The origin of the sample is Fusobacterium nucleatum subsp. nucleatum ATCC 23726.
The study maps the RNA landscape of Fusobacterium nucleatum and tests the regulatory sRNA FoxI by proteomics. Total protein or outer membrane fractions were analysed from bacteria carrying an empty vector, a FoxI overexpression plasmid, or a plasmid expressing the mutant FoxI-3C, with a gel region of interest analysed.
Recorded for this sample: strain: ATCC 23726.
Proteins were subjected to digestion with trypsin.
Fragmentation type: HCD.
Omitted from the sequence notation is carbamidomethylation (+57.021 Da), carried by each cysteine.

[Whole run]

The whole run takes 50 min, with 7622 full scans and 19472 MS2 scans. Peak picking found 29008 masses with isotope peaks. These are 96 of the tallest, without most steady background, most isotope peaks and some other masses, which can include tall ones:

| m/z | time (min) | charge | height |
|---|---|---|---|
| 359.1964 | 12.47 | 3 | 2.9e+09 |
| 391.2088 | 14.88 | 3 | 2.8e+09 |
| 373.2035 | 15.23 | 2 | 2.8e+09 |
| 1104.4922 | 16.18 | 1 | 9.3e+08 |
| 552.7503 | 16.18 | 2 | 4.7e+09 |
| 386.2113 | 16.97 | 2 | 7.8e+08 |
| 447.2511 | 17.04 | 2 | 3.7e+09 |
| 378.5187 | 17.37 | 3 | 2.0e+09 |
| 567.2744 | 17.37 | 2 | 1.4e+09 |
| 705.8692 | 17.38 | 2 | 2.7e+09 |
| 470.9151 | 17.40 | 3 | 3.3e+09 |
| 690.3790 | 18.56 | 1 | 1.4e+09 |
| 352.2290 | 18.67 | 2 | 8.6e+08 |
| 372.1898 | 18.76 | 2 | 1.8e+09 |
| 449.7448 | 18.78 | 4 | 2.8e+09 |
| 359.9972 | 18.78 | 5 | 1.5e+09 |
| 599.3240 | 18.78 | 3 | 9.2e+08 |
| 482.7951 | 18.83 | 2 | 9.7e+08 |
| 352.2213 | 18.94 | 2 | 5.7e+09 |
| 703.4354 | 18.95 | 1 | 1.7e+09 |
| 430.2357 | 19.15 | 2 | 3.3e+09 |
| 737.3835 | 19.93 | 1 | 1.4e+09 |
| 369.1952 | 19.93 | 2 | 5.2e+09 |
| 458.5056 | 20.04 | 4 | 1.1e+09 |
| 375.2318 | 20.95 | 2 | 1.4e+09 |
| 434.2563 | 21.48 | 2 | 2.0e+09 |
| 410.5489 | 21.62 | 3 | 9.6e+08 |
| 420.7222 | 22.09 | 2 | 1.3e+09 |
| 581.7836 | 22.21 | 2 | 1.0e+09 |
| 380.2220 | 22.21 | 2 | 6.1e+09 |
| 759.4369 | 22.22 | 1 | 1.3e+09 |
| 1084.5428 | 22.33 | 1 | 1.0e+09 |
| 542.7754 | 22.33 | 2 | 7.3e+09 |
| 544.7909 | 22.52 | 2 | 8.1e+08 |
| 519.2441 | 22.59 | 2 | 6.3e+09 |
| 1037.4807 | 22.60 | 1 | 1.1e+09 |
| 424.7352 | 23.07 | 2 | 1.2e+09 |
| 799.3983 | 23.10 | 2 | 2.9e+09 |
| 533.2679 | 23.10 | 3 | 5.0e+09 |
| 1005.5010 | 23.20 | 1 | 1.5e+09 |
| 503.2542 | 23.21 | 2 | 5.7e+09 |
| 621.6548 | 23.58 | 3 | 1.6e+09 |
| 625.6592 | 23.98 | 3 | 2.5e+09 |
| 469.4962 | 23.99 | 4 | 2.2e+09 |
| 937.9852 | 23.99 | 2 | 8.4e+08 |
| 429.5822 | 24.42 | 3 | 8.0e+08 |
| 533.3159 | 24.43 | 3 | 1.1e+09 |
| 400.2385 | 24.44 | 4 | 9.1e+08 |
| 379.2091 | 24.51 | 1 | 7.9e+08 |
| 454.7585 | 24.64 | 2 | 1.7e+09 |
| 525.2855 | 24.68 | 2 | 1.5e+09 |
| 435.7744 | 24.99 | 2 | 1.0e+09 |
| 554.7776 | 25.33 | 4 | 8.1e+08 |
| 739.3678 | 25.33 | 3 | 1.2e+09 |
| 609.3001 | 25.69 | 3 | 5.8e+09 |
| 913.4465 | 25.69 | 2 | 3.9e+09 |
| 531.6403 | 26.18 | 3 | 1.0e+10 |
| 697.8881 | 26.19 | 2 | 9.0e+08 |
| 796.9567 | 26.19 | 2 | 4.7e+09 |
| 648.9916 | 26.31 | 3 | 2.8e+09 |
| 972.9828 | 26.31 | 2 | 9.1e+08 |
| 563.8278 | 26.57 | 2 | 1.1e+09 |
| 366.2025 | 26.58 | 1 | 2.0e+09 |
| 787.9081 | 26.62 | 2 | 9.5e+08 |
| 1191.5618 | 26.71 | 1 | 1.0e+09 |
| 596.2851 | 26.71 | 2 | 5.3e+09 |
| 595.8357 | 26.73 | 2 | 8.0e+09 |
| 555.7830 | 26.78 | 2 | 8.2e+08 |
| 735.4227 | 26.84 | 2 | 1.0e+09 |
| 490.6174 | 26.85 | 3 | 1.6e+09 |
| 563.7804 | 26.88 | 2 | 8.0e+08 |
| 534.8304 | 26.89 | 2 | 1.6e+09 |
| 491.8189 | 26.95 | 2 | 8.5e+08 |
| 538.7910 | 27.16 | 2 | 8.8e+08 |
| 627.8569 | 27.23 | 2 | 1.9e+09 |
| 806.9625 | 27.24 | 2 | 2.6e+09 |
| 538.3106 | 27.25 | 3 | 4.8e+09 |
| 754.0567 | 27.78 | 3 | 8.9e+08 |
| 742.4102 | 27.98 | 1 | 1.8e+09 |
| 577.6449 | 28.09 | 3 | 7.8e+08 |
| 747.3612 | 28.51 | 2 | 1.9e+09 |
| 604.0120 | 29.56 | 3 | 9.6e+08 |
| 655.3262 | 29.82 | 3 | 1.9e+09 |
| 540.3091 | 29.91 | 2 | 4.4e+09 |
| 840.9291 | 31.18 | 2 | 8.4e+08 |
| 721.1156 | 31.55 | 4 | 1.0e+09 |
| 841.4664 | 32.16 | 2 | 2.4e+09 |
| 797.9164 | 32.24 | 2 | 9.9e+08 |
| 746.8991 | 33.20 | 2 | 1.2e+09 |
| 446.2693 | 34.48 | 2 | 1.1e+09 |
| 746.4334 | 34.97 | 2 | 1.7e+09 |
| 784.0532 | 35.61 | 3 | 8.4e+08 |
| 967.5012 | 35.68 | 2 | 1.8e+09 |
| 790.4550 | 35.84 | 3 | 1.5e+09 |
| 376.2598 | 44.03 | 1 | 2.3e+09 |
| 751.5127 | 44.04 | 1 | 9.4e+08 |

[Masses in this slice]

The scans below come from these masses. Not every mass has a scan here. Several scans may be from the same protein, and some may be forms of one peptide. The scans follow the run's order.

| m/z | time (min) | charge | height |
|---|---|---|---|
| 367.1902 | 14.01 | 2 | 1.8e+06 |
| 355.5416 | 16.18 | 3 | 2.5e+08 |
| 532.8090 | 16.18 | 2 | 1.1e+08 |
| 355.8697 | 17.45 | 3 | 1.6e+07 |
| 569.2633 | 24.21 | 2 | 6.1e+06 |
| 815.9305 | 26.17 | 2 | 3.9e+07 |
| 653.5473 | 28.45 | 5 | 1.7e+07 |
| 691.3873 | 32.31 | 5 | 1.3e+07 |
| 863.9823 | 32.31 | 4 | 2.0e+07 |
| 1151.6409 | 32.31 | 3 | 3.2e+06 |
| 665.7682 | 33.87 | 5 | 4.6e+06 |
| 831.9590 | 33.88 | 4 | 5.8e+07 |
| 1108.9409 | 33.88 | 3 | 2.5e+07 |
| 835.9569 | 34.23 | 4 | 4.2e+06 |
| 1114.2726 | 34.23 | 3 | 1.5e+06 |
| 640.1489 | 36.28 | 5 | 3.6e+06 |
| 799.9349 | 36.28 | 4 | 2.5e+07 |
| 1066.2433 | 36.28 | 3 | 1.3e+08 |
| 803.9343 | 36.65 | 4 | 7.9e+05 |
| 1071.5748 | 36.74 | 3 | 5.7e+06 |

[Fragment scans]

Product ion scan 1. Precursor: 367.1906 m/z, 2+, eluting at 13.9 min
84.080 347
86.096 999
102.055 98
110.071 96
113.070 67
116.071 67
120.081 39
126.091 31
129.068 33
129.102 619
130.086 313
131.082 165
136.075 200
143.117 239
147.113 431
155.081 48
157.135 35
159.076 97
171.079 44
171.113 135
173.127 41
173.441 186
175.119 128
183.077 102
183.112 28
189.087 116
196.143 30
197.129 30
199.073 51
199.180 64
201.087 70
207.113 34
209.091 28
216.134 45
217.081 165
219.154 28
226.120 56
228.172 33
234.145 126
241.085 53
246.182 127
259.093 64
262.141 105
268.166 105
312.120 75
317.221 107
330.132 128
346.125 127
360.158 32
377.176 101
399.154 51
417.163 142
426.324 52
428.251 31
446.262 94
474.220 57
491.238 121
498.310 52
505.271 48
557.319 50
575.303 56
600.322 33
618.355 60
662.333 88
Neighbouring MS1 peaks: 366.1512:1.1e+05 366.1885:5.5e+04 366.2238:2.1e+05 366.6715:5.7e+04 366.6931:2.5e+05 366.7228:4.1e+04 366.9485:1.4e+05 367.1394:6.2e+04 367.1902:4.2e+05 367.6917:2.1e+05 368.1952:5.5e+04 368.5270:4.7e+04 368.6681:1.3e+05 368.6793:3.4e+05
Annotation: 84.08: Imm-K-NH3; 102.06: Imm-E; 129.10: y1-H2O; 130.09: y1-NH3; 131.08: a2; 147.11: y1; 159.08: b2; 228.17: y2-H2O; 246.18: y2; 312.12: internal EEA-H2O; 317.22: y3; 330.13: internal EEA; 346.13: internal SEE; 399.15: b4-H2O; 417.16: b4; 428.25: y4-H2O; 446.26: y4; 575.30: y5; 662.33: y6
Proposed sequence: ASEEAVK (99%)
Protein: Acetyl-CoA C-acetyltransferase (atoB, D5RE94)

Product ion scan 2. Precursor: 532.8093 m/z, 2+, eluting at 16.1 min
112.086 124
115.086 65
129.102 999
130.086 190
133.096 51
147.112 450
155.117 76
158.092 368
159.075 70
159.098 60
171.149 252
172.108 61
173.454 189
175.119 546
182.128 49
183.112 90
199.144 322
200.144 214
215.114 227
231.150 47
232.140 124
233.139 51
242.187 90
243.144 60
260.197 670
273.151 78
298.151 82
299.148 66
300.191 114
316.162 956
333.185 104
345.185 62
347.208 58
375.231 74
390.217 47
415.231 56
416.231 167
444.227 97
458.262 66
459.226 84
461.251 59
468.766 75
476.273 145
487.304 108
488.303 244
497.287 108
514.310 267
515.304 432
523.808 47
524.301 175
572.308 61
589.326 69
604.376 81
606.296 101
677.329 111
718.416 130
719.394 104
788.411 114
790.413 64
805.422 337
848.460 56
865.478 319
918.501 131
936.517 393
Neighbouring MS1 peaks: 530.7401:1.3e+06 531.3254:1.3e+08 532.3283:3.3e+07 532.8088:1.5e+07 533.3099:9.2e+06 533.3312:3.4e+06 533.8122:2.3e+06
Annotation: 129.10: y1-H2O; 130.09: y1-NH3; 147.11: y1; 182.13: b2-H2O; 183.11: b2-NH3; 242.19: y2-H2O; 260.20: y2; 347.21: b3; 390.22: internal FNK; 444.23: b4-NH3; 458.26: y4-H2O; 461.25: b4; 468.77: y8++; 476.27: y4; 523.81: prec-H2O++; 524.30: prec-NH3++; 604.38: y5; 718.42: y6; 805.42: b7; 848.46: y7-NH3; 865.48: y7; 918.50: b8; 936.52: y8
Proposed sequence: KAFNKTDLK (99%)
Protein: Acetyl-CoA C-acetyltransferase (atoB, D5RE94)

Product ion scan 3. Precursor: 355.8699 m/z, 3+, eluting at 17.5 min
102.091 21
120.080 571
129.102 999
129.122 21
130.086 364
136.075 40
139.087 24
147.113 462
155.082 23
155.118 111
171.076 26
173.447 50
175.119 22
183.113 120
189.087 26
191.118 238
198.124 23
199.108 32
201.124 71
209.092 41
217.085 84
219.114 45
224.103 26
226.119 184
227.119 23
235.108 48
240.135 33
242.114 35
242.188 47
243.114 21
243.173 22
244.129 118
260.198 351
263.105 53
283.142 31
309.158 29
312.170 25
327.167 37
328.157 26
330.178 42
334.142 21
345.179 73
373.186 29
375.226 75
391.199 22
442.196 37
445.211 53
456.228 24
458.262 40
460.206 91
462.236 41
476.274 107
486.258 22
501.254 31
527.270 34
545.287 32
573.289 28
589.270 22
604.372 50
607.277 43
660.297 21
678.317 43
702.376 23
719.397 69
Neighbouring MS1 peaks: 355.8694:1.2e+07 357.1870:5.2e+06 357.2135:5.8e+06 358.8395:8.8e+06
Compared with scan 2, the neutral mass is about 0.98 Da heavier. Shared peaks include that scan's y1, y2, y4 and y5. Shifted by that mass: that scan's b4 to 462.24, y6 to 719.40.
Annotation: 120.08: Imm-F; 129.10: y1-H2O; 130.09: y1-NH3; 147.11: y1; 183.11: b2-NH3; 191.12: internal AF-CO; 219.11: internal AF; 235.11: internal FN[+0.9840]-CO; 242.19: y2-H2O; 243.17: y2-NH3; 244.13: internal N[+0.9840]K; 260.20: y2; 263.11: internal FN[+0.9840]; 327.17: internal N[+0.9840]KT-H2O; 334.14: internal AFN[+0.9840]; 345.18: internal N[+0.9840]KT; 375.23: y3; 391.20: internal FN[+0.9840]K; 445.21: b4-NH3; 458.26: y4-H2O; 460.21: internal N[+0.9840]KTD; 462.24: b4; 476.27: y4; 604.37: y5; 702.38: y6-NH3; 719.40: y6
Proposed sequence: KAFN[+0.9840]KTDLK (98%)
Protein: Acetyl-CoA C-acetyltransferase (atoB, D5RE94)

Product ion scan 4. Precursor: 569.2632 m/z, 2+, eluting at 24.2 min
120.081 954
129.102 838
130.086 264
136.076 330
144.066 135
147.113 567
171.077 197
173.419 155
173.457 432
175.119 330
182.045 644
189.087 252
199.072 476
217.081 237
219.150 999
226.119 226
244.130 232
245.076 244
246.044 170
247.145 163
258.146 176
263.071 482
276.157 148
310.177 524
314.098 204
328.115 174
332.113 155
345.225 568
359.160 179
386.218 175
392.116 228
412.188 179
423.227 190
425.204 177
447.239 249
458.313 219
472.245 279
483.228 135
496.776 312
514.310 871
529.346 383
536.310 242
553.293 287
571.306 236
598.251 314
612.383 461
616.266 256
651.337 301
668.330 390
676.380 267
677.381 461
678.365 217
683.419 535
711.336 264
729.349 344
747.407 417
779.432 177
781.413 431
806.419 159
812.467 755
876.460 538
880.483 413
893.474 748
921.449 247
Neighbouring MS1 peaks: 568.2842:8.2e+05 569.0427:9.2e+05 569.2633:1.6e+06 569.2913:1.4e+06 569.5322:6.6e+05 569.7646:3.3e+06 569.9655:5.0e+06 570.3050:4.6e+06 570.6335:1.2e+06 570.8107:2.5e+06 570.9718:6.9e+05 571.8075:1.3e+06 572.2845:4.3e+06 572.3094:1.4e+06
Annotation: 129.10: y1-H2O; 130.09: y1-NH3; 136.08: Imm-Y; 147.11: y1; 189.09: a2; 199.07: b2-H2O; 217.08: b2; 314.10: b3-H2O; 332.11: b3; 514.31: y4; 677.38: y5; 806.42: y6; 921.45: y7
Proposed sequence: DTDEYPNRK (99%)
Protein: Acetyl-CoA C-acetyltransferase (atoB, D5RE94)

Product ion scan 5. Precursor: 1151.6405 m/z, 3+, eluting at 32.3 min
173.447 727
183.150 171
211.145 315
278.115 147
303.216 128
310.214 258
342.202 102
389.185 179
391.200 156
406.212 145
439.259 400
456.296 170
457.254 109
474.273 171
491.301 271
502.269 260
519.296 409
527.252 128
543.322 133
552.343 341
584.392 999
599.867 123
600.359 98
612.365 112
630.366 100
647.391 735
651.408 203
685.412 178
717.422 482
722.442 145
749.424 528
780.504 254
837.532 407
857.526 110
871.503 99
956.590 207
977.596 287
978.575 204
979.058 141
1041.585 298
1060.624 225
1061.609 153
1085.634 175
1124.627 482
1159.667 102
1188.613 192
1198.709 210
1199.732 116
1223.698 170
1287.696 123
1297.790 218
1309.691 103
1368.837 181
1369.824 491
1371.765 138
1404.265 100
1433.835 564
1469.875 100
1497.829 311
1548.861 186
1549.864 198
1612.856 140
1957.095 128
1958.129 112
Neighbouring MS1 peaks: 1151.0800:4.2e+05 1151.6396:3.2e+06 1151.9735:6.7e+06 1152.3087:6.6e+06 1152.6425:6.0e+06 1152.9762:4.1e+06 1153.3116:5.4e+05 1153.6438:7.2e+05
Annotation: 183.15: internal PL-CO; 211.15: internal PL; 278.12: internal YN; 303.22: y2; 310.21: internal PLV; 342.20: internal LVE; 389.19: b3-NH3; 391.20: internal YNL; 406.21: b3; 439.26: internal PLVE; 491.30: a4; 502.27: b4-NH3; 519.30: b4; 543.32: b9++; 552.34: internal PLVEI; 584.39: y5; 599.87: b10++; 630.37: b5-NH3; 647.39: b5; 651.41: internal PLVEIV; 717.42: y14-CH4SO++; 749.42: y14++; 780.50: y7; 837.53: y8; 857.53: b7; 871.50: b17++; 956.59: b8; 977.60: y10-CH4SO; 1041.59: y10; 1085.63: b9; 1124.63: b22-NH3++; 1188.61: y11; 1198.71: b10; 1223.70: y12-CH4SO; 1287.70: y12; 1297.79: b11; 1368.84: b12; 1433.84: y14-CH4SO; 1469.88: b13; 1497.83: y14; 1548.86: y15-CH4SO; 1549.86: y15-CH4SO isotope; 1612.86: y15
Proposed sequence: KYNLKPLVEIVATGTGGVDPLVM[+15.9949]GM[+15.9949]GPVPAIRK (99%)
Protein: Acetyl-CoA C-acetyltransferase (atoB, D5RE94)

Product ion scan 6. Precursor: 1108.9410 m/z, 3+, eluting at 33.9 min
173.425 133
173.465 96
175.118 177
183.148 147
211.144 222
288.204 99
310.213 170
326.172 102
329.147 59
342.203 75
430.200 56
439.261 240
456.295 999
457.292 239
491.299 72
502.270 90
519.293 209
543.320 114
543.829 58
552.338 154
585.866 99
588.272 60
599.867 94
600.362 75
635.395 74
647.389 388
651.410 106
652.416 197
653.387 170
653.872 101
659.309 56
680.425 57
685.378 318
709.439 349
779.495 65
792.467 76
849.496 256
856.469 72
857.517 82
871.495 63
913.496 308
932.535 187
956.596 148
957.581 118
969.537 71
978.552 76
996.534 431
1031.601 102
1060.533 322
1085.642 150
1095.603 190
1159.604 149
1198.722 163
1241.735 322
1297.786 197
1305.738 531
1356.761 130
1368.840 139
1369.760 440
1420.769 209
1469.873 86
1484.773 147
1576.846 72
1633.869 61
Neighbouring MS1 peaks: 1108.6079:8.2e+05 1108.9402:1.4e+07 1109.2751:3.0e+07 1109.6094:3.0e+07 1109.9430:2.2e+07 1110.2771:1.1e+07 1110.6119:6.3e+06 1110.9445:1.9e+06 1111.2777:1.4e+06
Compared with scan 5, the neutral mass is about 128.10 Da lighter. Recurring here: scan 5's b9, b9++, b10, b10++, b11, b12, b13 and b17++. Shifted by that mass: that scan's y2 to 175.12 (y1 here), y5 to 456.30 (y4 here), y7 to 652.42 (y6 here), y8 to 709.44 (y7 here), y10 to 913.50 (y9 here).
Annotation: 175.12: y1; 183.15: internal PL-CO; 211.14: internal PL; 288.20: y2; 310.21: internal PLV; 326.17: internal DPL; 329.15: internal GGVD; 342.20: internal LVE; 439.26: y4-NH3; 456.30: y4; 491.30: a4; 502.27: b4-NH3; 519.29: b4; 543.32: b9++; 552.34: internal PLVEI; 599.87: b10++; 635.40: y6-NH3; 647.39: b5; 651.41: internal PLVEIV; 652.42: y6; 685.38: y13++; 709.44: y7; 849.50: y9-CH4SO; 856.47: y8; 857.52: b7; 871.50: b17++; 913.50: y9; 956.60: b8; 969.54: b19-H2O++; 978.55: b19++; 996.53: y10-CH4SO; 1060.53: y10; 1085.64: b9; 1095.60: y11-CH4SO; 1159.60: y11; 1198.72: b10; 1297.79: b11; 1305.74: y13-CH4SO; 1368.84: b12; 1369.76: y13; 1420.77: y14-CH4SO; 1469.87: b13; 1484.77: y14; 1633.87: y17-CH4SO
Proposed sequence: KYNLKPLVEIVATGTGGVDPLVM[+15.9949]GM[+15.9949]GPVPAIR (99%)
Protein: Acetyl-CoA C-acetyltransferase (atoB, D5RE94)

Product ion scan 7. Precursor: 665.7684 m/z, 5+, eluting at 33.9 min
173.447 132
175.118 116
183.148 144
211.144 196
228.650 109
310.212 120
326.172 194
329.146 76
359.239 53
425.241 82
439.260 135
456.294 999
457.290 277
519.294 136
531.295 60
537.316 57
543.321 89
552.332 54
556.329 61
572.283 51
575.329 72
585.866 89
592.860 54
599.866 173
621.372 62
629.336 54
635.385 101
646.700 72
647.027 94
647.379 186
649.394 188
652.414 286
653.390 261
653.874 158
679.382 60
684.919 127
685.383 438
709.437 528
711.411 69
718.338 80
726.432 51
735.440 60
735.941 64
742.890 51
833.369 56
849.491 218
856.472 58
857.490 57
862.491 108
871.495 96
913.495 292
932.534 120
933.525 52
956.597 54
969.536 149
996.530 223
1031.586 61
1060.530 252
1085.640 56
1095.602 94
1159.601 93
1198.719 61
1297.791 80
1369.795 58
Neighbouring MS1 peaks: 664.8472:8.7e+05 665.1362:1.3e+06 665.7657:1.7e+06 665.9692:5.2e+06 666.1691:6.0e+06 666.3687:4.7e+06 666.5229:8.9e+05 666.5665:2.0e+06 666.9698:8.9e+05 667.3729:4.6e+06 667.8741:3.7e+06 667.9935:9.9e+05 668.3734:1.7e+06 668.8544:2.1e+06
The same neutral mass as scan 6, at another charge and at about the same time. Recurring here: scan 6's y4, y6, y7, y8, y9, y10, y11 and y13++.
Annotation: 175.12: y1; 183.15: internal PL-CO; 211.14: internal PL; 228.65: y4++; 310.21: internal PLV; 326.17: internal DPL; 329.15: internal GGVD; 359.24: y3; 425.24: internal VDPL; 439.26: y4-NH3; 456.29: y4; 519.29: b4; 543.32: b9++; 599.87: b10++; 635.39: y6-NH3; 647.38: b5; 649.39: b11++; 652.41: y6; 684.92: b12++; 685.38: y13++; 709.44: y7; 726.43: b6-H2O; 735.44: b13++; 735.94: b13++ isotope; 742.89: y14++; 849.49: y9-CH4SO; 856.47: y8; 862.49: b17-H2O++; 871.50: b17++; 913.50: y9; 956.60: b8; 969.54: b19-H2O++; 996.53: y10-CH4SO; 1060.53: y10; 1085.64: b9; 1095.60: y11-CH4SO; 1159.60: y11; 1198.72: b10; 1297.79: b11
Proposed sequence: KYNLKPLVEIVATGTGGVDPLVM[+15.9949]GM[+15.9949]GPVPAIR (99%)
Protein: Acetyl-CoA C-acetyltransferase (atoB, D5RE94)

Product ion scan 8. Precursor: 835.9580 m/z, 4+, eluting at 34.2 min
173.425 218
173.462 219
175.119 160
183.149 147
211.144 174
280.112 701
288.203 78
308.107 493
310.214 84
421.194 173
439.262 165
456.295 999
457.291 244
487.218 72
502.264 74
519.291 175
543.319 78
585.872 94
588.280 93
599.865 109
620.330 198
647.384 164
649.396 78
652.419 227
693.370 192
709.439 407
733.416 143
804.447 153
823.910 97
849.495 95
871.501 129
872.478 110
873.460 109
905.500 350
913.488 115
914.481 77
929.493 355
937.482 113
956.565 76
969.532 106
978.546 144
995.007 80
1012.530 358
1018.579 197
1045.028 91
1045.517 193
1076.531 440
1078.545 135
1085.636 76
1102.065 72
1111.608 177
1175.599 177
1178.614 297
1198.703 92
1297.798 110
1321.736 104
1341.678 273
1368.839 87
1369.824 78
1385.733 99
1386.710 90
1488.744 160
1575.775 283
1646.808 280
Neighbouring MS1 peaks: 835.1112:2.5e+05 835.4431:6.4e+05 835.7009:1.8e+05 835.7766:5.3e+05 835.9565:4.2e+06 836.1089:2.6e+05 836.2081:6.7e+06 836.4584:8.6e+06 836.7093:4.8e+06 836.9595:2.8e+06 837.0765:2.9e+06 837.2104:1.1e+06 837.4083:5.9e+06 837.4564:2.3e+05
Against scan 7, the neutral mass is about 16.00 Da heavier. The peaks in common include scan 7's b10++, b11, b11++, b17++, y1, y4, y6 and y7. Shifted by that mass, divided by the ion's charge: scan 7's y8 to 872.48, y9 to 929.49, y10 to 1076.53, y11 to 1175.60, y13++ to 693.37.
Annotation: 175.12: y1; 183.15: internal PL-CO; 211.14: internal PL; 288.20: y2; 310.21: internal PLV; 439.26: y4-NH3; 456.30: y4; 502.26: b4-NH3; 519.29: b4; 543.32: b9++; 599.87: b10++; 647.38: b5; 649.40: b11++; 652.42: y6; 693.37: y13++; 709.44: y7; 871.50: b17++; 872.48: y8; 929.49: y9; 969.53: b19-H2O++; 978.55: b19++; 1012.53: y10-CH4SO; 1076.53: y10; 1085.64: b9; 1175.60: y11; 1198.70: b10; 1297.80: b11; 1321.74: y13-CH4SO; 1368.84: b12; 1385.73: y13
Proposed sequence: KYNLKPLVEIVATGTGGVDPLVM[+15.9949]GM[+31.9898]GPVPAIR (90%)
Protein: Acetyl-CoA C-acetyltransferase (atoB, D5RE94)

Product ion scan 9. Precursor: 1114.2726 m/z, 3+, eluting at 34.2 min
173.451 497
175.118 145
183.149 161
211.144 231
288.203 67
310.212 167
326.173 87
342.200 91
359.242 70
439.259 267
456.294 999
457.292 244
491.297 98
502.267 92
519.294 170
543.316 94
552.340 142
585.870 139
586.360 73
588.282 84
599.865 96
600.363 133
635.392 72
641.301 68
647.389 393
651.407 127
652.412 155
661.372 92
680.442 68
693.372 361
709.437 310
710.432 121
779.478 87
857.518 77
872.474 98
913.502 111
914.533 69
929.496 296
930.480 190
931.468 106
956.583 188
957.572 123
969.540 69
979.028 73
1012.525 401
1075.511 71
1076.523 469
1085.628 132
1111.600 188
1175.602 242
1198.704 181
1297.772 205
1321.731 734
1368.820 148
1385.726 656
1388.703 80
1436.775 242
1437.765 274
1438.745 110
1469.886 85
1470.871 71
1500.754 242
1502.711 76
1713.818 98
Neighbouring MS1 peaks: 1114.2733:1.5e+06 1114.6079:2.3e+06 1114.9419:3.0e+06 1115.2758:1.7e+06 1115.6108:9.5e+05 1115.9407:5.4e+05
The same neutral mass as scan 8, in a different charge state and at about the same time. Recurring here: that scan's y6, y7, y8, y9, y10, y11, y13 and y13++.
Annotation: 175.12: y1; 183.15: internal PL-CO; 211.14: internal PL; 288.20: y2; 310.21: internal PLV; 326.17: internal DPL; 342.20: internal LVE; 359.24: y3; 439.26: y4-NH3; 456.29: y4; 491.30: a4; 502.27: b4-NH3; 519.29: b4; 543.32: b9++; 552.34: internal PLVEI; 599.87: b10++; 600.36: b10++ isotope; 635.39: y6-NH3; 647.39: b5; 651.41: internal PLVEIV; 652.41: y6; 661.37: y13-CH4SO++; 693.37: y13++; 709.44: y7; 857.52: b7; 872.47: y8; 929.50: y9; 956.58: b8; 969.54: b19-H2O++; 1012.53: y10-CH4SO; 1076.52: y10; 1085.63: b9; 1111.60: y11-CH4SO; 1175.60: y11; 1198.70: b10; 1297.77: b11; 1321.73: y13-CH4SO; 1368.82: b12; 1385.73: y13; 1469.89: b13; 1500.75: y14
Proposed sequence: KYNLKPLVEIVATGTGGVDPLVM[+15.9949]GM[+31.9898]GPVPAIR (90%)
Protein: Acetyl-CoA C-acetyltransferase (atoB, D5RE94)

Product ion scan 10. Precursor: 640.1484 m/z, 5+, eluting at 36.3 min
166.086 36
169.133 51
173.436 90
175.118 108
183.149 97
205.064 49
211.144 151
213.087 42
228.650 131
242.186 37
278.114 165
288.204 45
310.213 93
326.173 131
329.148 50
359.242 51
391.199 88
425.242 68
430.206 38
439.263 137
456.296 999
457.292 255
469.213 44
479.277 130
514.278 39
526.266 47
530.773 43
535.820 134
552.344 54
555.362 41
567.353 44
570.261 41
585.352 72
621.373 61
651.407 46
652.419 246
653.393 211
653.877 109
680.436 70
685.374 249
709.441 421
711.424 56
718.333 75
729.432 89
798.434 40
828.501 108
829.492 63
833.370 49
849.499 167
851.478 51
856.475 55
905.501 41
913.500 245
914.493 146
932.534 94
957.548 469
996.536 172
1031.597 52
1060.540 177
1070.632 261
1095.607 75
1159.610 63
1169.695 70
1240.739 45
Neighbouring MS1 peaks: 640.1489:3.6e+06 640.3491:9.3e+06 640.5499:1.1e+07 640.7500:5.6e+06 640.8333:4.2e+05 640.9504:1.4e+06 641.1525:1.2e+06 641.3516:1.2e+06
Relative to scan 6, this peptide measures about 128.10 Da lighter. The peaks in common include that scan's y4, y6, y7, y8, y9, y10, y11 and y13++. Moved by the same mass, divided by the ion's charge: that scan's b4 to 391.20 (b3 here), b7 to 729.43 (b6 here), b8 to 828.50 (b7 here), b9 to 957.55 (b8 here), b9++ to 479.28 (b8++ here).
Annotation: 175.12: y1; 183.15: internal PL-CO; 205.06: internal M[+15.9949]G; 211.14: internal PL; 213.09: internal DP; 228.65: y4++; 242.19: internal LK; 278.11: b2; 288.20: y2; 310.21: internal PLV; 326.17: internal DPL; 329.15: internal GGVD; 359.24: y3; 391.20: b3; 425.24: internal VDPL; 439.26: y4-NH3; 456.30: y4; 479.28: b8++; 530.77: y10++; 535.82: b9++; 552.34: internal PLVEI; 555.36: y5; 585.35: b10++; 651.41: internal PLVEIV; 652.42: y6; 685.37: y13++; 709.44: y7; 711.42: b6-H2O; 729.43: b6; 828.50: b7; 849.50: y9-CH4SO; 856.48: y8; 905.50: b18-H2O++; 913.50: y9; 914.49: b18++; 957.55: b8; 996.54: y10-CH4SO; 1060.54: y10; 1070.63: b9; 1095.61: y11-CH4SO; 1159.61: y11; 1169.70: b10; 1240.74: b11
Proposed sequence: YNLKPLVEIVATGTGGVDPLVM[+15.9949]GM[+15.9949]GPVPAIR (99%)
Protein: Acetyl-CoA C-acetyltransferase (atoB, D5RE94)

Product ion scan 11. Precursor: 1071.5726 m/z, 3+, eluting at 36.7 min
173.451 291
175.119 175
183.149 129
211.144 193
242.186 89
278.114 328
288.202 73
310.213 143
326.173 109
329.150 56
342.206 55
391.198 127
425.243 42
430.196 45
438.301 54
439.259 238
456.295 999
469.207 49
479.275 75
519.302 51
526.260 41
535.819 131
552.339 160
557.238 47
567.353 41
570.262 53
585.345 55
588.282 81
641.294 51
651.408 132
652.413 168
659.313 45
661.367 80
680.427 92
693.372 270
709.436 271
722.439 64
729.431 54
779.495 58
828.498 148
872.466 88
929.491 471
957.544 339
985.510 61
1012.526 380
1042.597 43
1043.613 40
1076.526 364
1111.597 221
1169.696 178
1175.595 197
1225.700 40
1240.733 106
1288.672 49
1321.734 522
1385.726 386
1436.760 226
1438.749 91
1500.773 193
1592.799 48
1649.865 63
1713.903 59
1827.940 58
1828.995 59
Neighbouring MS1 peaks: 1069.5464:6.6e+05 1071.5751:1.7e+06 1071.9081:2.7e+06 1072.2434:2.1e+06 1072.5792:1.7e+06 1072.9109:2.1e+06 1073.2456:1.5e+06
Compared with scan 10, this peptide measures about 15.99 Da heavier. The peaks in common include that scan's b10, b10++, b11, y1, y2, y4, y6 and y7. Shifted by that mass, divided by the ion's charge: that scan's y8 to 872.47, y9 to 929.49, y10 to 1076.53, y11 to 1175.60, y13++ to 693.37.
Annotation: 175.12: y1; 183.15: internal PL-CO; 211.14: internal PL; 242.19: internal LK; 278.11: b2; 288.20: y2; 310.21: internal PLV; 326.17: internal DPL; 342.21: internal LVE; 391.20: b3; 425.24: internal VDPL; 439.26: internal PLVE; 456.30: y4; 479.28: b8++; 535.82: b9++; 552.34: internal PLVEI; 585.35: b10++; 651.41: internal PLVEIV; 652.41: y6; 661.37: y13-CH4SO++; 693.37: y13++; 709.44: y7; 729.43: b6; 828.50: b7; 872.47: y8; 929.49: y9; 957.54: b8; 1012.53: y10-CH4SO; 1076.53: y10; 1111.60: y11-CH4SO; 1169.70: b10; 1175.60: y11; 1240.73: b11; 1288.67: y12; 1321.73: y13-CH4SO; 1385.73: y13; 1436.76: y14-CH4SO; 1500.77: y14; 1649.87: y17-CH4SO
Proposed sequence: YNLKPLVEIVATGTGGVDPLVM[+15.9949]GM[+31.9898]GPVPAIR (90%)
Protein: Acetyl-CoA C-acetyltransferase (atoB, D5RE94)

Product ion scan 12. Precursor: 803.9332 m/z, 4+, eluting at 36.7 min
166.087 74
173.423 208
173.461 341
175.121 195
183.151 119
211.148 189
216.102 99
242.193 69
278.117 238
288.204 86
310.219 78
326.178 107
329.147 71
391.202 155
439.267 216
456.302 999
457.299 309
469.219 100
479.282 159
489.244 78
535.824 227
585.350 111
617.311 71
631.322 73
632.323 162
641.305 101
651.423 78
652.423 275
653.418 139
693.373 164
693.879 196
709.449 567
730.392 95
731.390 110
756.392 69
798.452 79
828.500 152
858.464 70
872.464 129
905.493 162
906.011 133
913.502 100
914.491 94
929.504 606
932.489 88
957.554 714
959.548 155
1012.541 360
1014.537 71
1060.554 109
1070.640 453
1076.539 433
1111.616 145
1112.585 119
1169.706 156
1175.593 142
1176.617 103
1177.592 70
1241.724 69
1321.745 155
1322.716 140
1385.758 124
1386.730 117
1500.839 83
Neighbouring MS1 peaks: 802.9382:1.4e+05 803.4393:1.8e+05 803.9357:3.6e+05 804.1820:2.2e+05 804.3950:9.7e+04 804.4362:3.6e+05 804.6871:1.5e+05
Same neutral mass as scan 11, in a different charge state and at about the same time. Shared peaks include that scan's y4, y6, y7, y8, y9, y10, y11 and y13++.
Annotation: 175.12: y1; 183.15: internal PL-CO; 211.15: internal PL; 216.10: internal GTG; 278.12: b2; 288.20: y2; 310.22: internal PLV; 326.18: internal DPL; 329.15: internal GGVD; 391.20: b3; 439.27: y4-NH3; 456.30: y4; 479.28: b8++; 535.82: b9++; 585.35: b10++; 652.42: y6; 693.37: y13++; 693.88: y13++ isotope; 709.45: y7; 798.45: b16-H2O++; 828.50: b7; 872.46: y8; 905.49: b18-H2O++; 906.01: b18-NH3++; 914.49: b18++; 929.50: y9; 957.55: b8; 1012.54: y10-CH4SO; 1070.64: b9; 1076.54: y10; 1169.71: b10; 1175.59: y11; 1321.75: y13-CH4SO; 1385.76: y13
Proposed sequence: YNLKPLVEIVATGTGGVDPLVM[+15.9949]GM[+31.9898]GPVPAIR (90%)
Protein: Acetyl-CoA C-acetyltransferase (atoB, D5RE94)

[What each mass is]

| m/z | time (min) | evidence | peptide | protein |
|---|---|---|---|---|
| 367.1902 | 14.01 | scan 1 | ASEEAVK | atoB |
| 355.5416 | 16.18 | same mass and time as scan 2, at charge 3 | KAFNKTDLK | atoB |
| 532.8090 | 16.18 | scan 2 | KAFNKTDLK | atoB |
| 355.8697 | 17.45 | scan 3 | KAFN[+0.9840]KTDLK | atoB |
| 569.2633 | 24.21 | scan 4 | DTDEYPNRK | atoB |
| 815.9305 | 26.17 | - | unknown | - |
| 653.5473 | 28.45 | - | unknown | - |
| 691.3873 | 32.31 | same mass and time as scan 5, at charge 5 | KYNLKPLVEIVATGTGGVDPLVM[+15.9949]GM[+15.9949]GPVPAIRK | atoB |
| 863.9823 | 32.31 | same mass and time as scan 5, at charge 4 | KYNLKPLVEIVATGTGGVDPLVM[+15.9949]GM[+15.9949]GPVPAIRK | atoB |
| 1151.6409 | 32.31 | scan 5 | KYNLKPLVEIVATGTGGVDPLVM[+15.9949]GM[+15.9949]GPVPAIRK | atoB |
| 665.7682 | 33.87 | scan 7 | KYNLKPLVEIVATGTGGVDPLVM[+15.9949]GM[+15.9949]GPVPAIR | atoB |
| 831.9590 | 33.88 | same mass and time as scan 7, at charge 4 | KYNLKPLVEIVATGTGGVDPLVM[+15.9949]GM[+15.9949]GPVPAIR | atoB |
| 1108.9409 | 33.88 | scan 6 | KYNLKPLVEIVATGTGGVDPLVM[+15.9949]GM[+15.9949]GPVPAIR | atoB |
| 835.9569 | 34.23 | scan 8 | KYNLKPLVEIVATGTGGVDPLVM[+15.9949]GM[+31.9898]GPVPAIR | atoB |
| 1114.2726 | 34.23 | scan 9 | KYNLKPLVEIVATGTGGVDPLVM[+15.9949]GM[+31.9898]GPVPAIR | atoB |
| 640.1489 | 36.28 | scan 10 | YNLKPLVEIVATGTGGVDPLVM[+15.9949]GM[+15.9949]GPVPAIR | atoB |
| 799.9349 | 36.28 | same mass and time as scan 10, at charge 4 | YNLKPLVEIVATGTGGVDPLVM[+15.9949]GM[+15.9949]GPVPAIR | atoB |
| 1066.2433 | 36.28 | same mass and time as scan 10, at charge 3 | YNLKPLVEIVATGTGGVDPLVM[+15.9949]GM[+15.9949]GPVPAIR | atoB |
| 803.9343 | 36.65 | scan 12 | YNLKPLVEIVATGTGGVDPLVM[+15.9949]GM[+31.9898]GPVPAIR | atoB |
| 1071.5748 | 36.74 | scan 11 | YNLKPLVEIVATGTGGVDPLVM[+15.9949]GM[+31.9898]GPVPAIR | atoB |

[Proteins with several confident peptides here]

- Scans 1, 2, 3, 4, 5, 6, 7, 8, 9, 10, 11 and 12: 6 peptides of Acetyl-CoA C-acetyltransferase (atoB, D5RE94). These scans cover residues 215-223 and 260-307 of its 402 residues.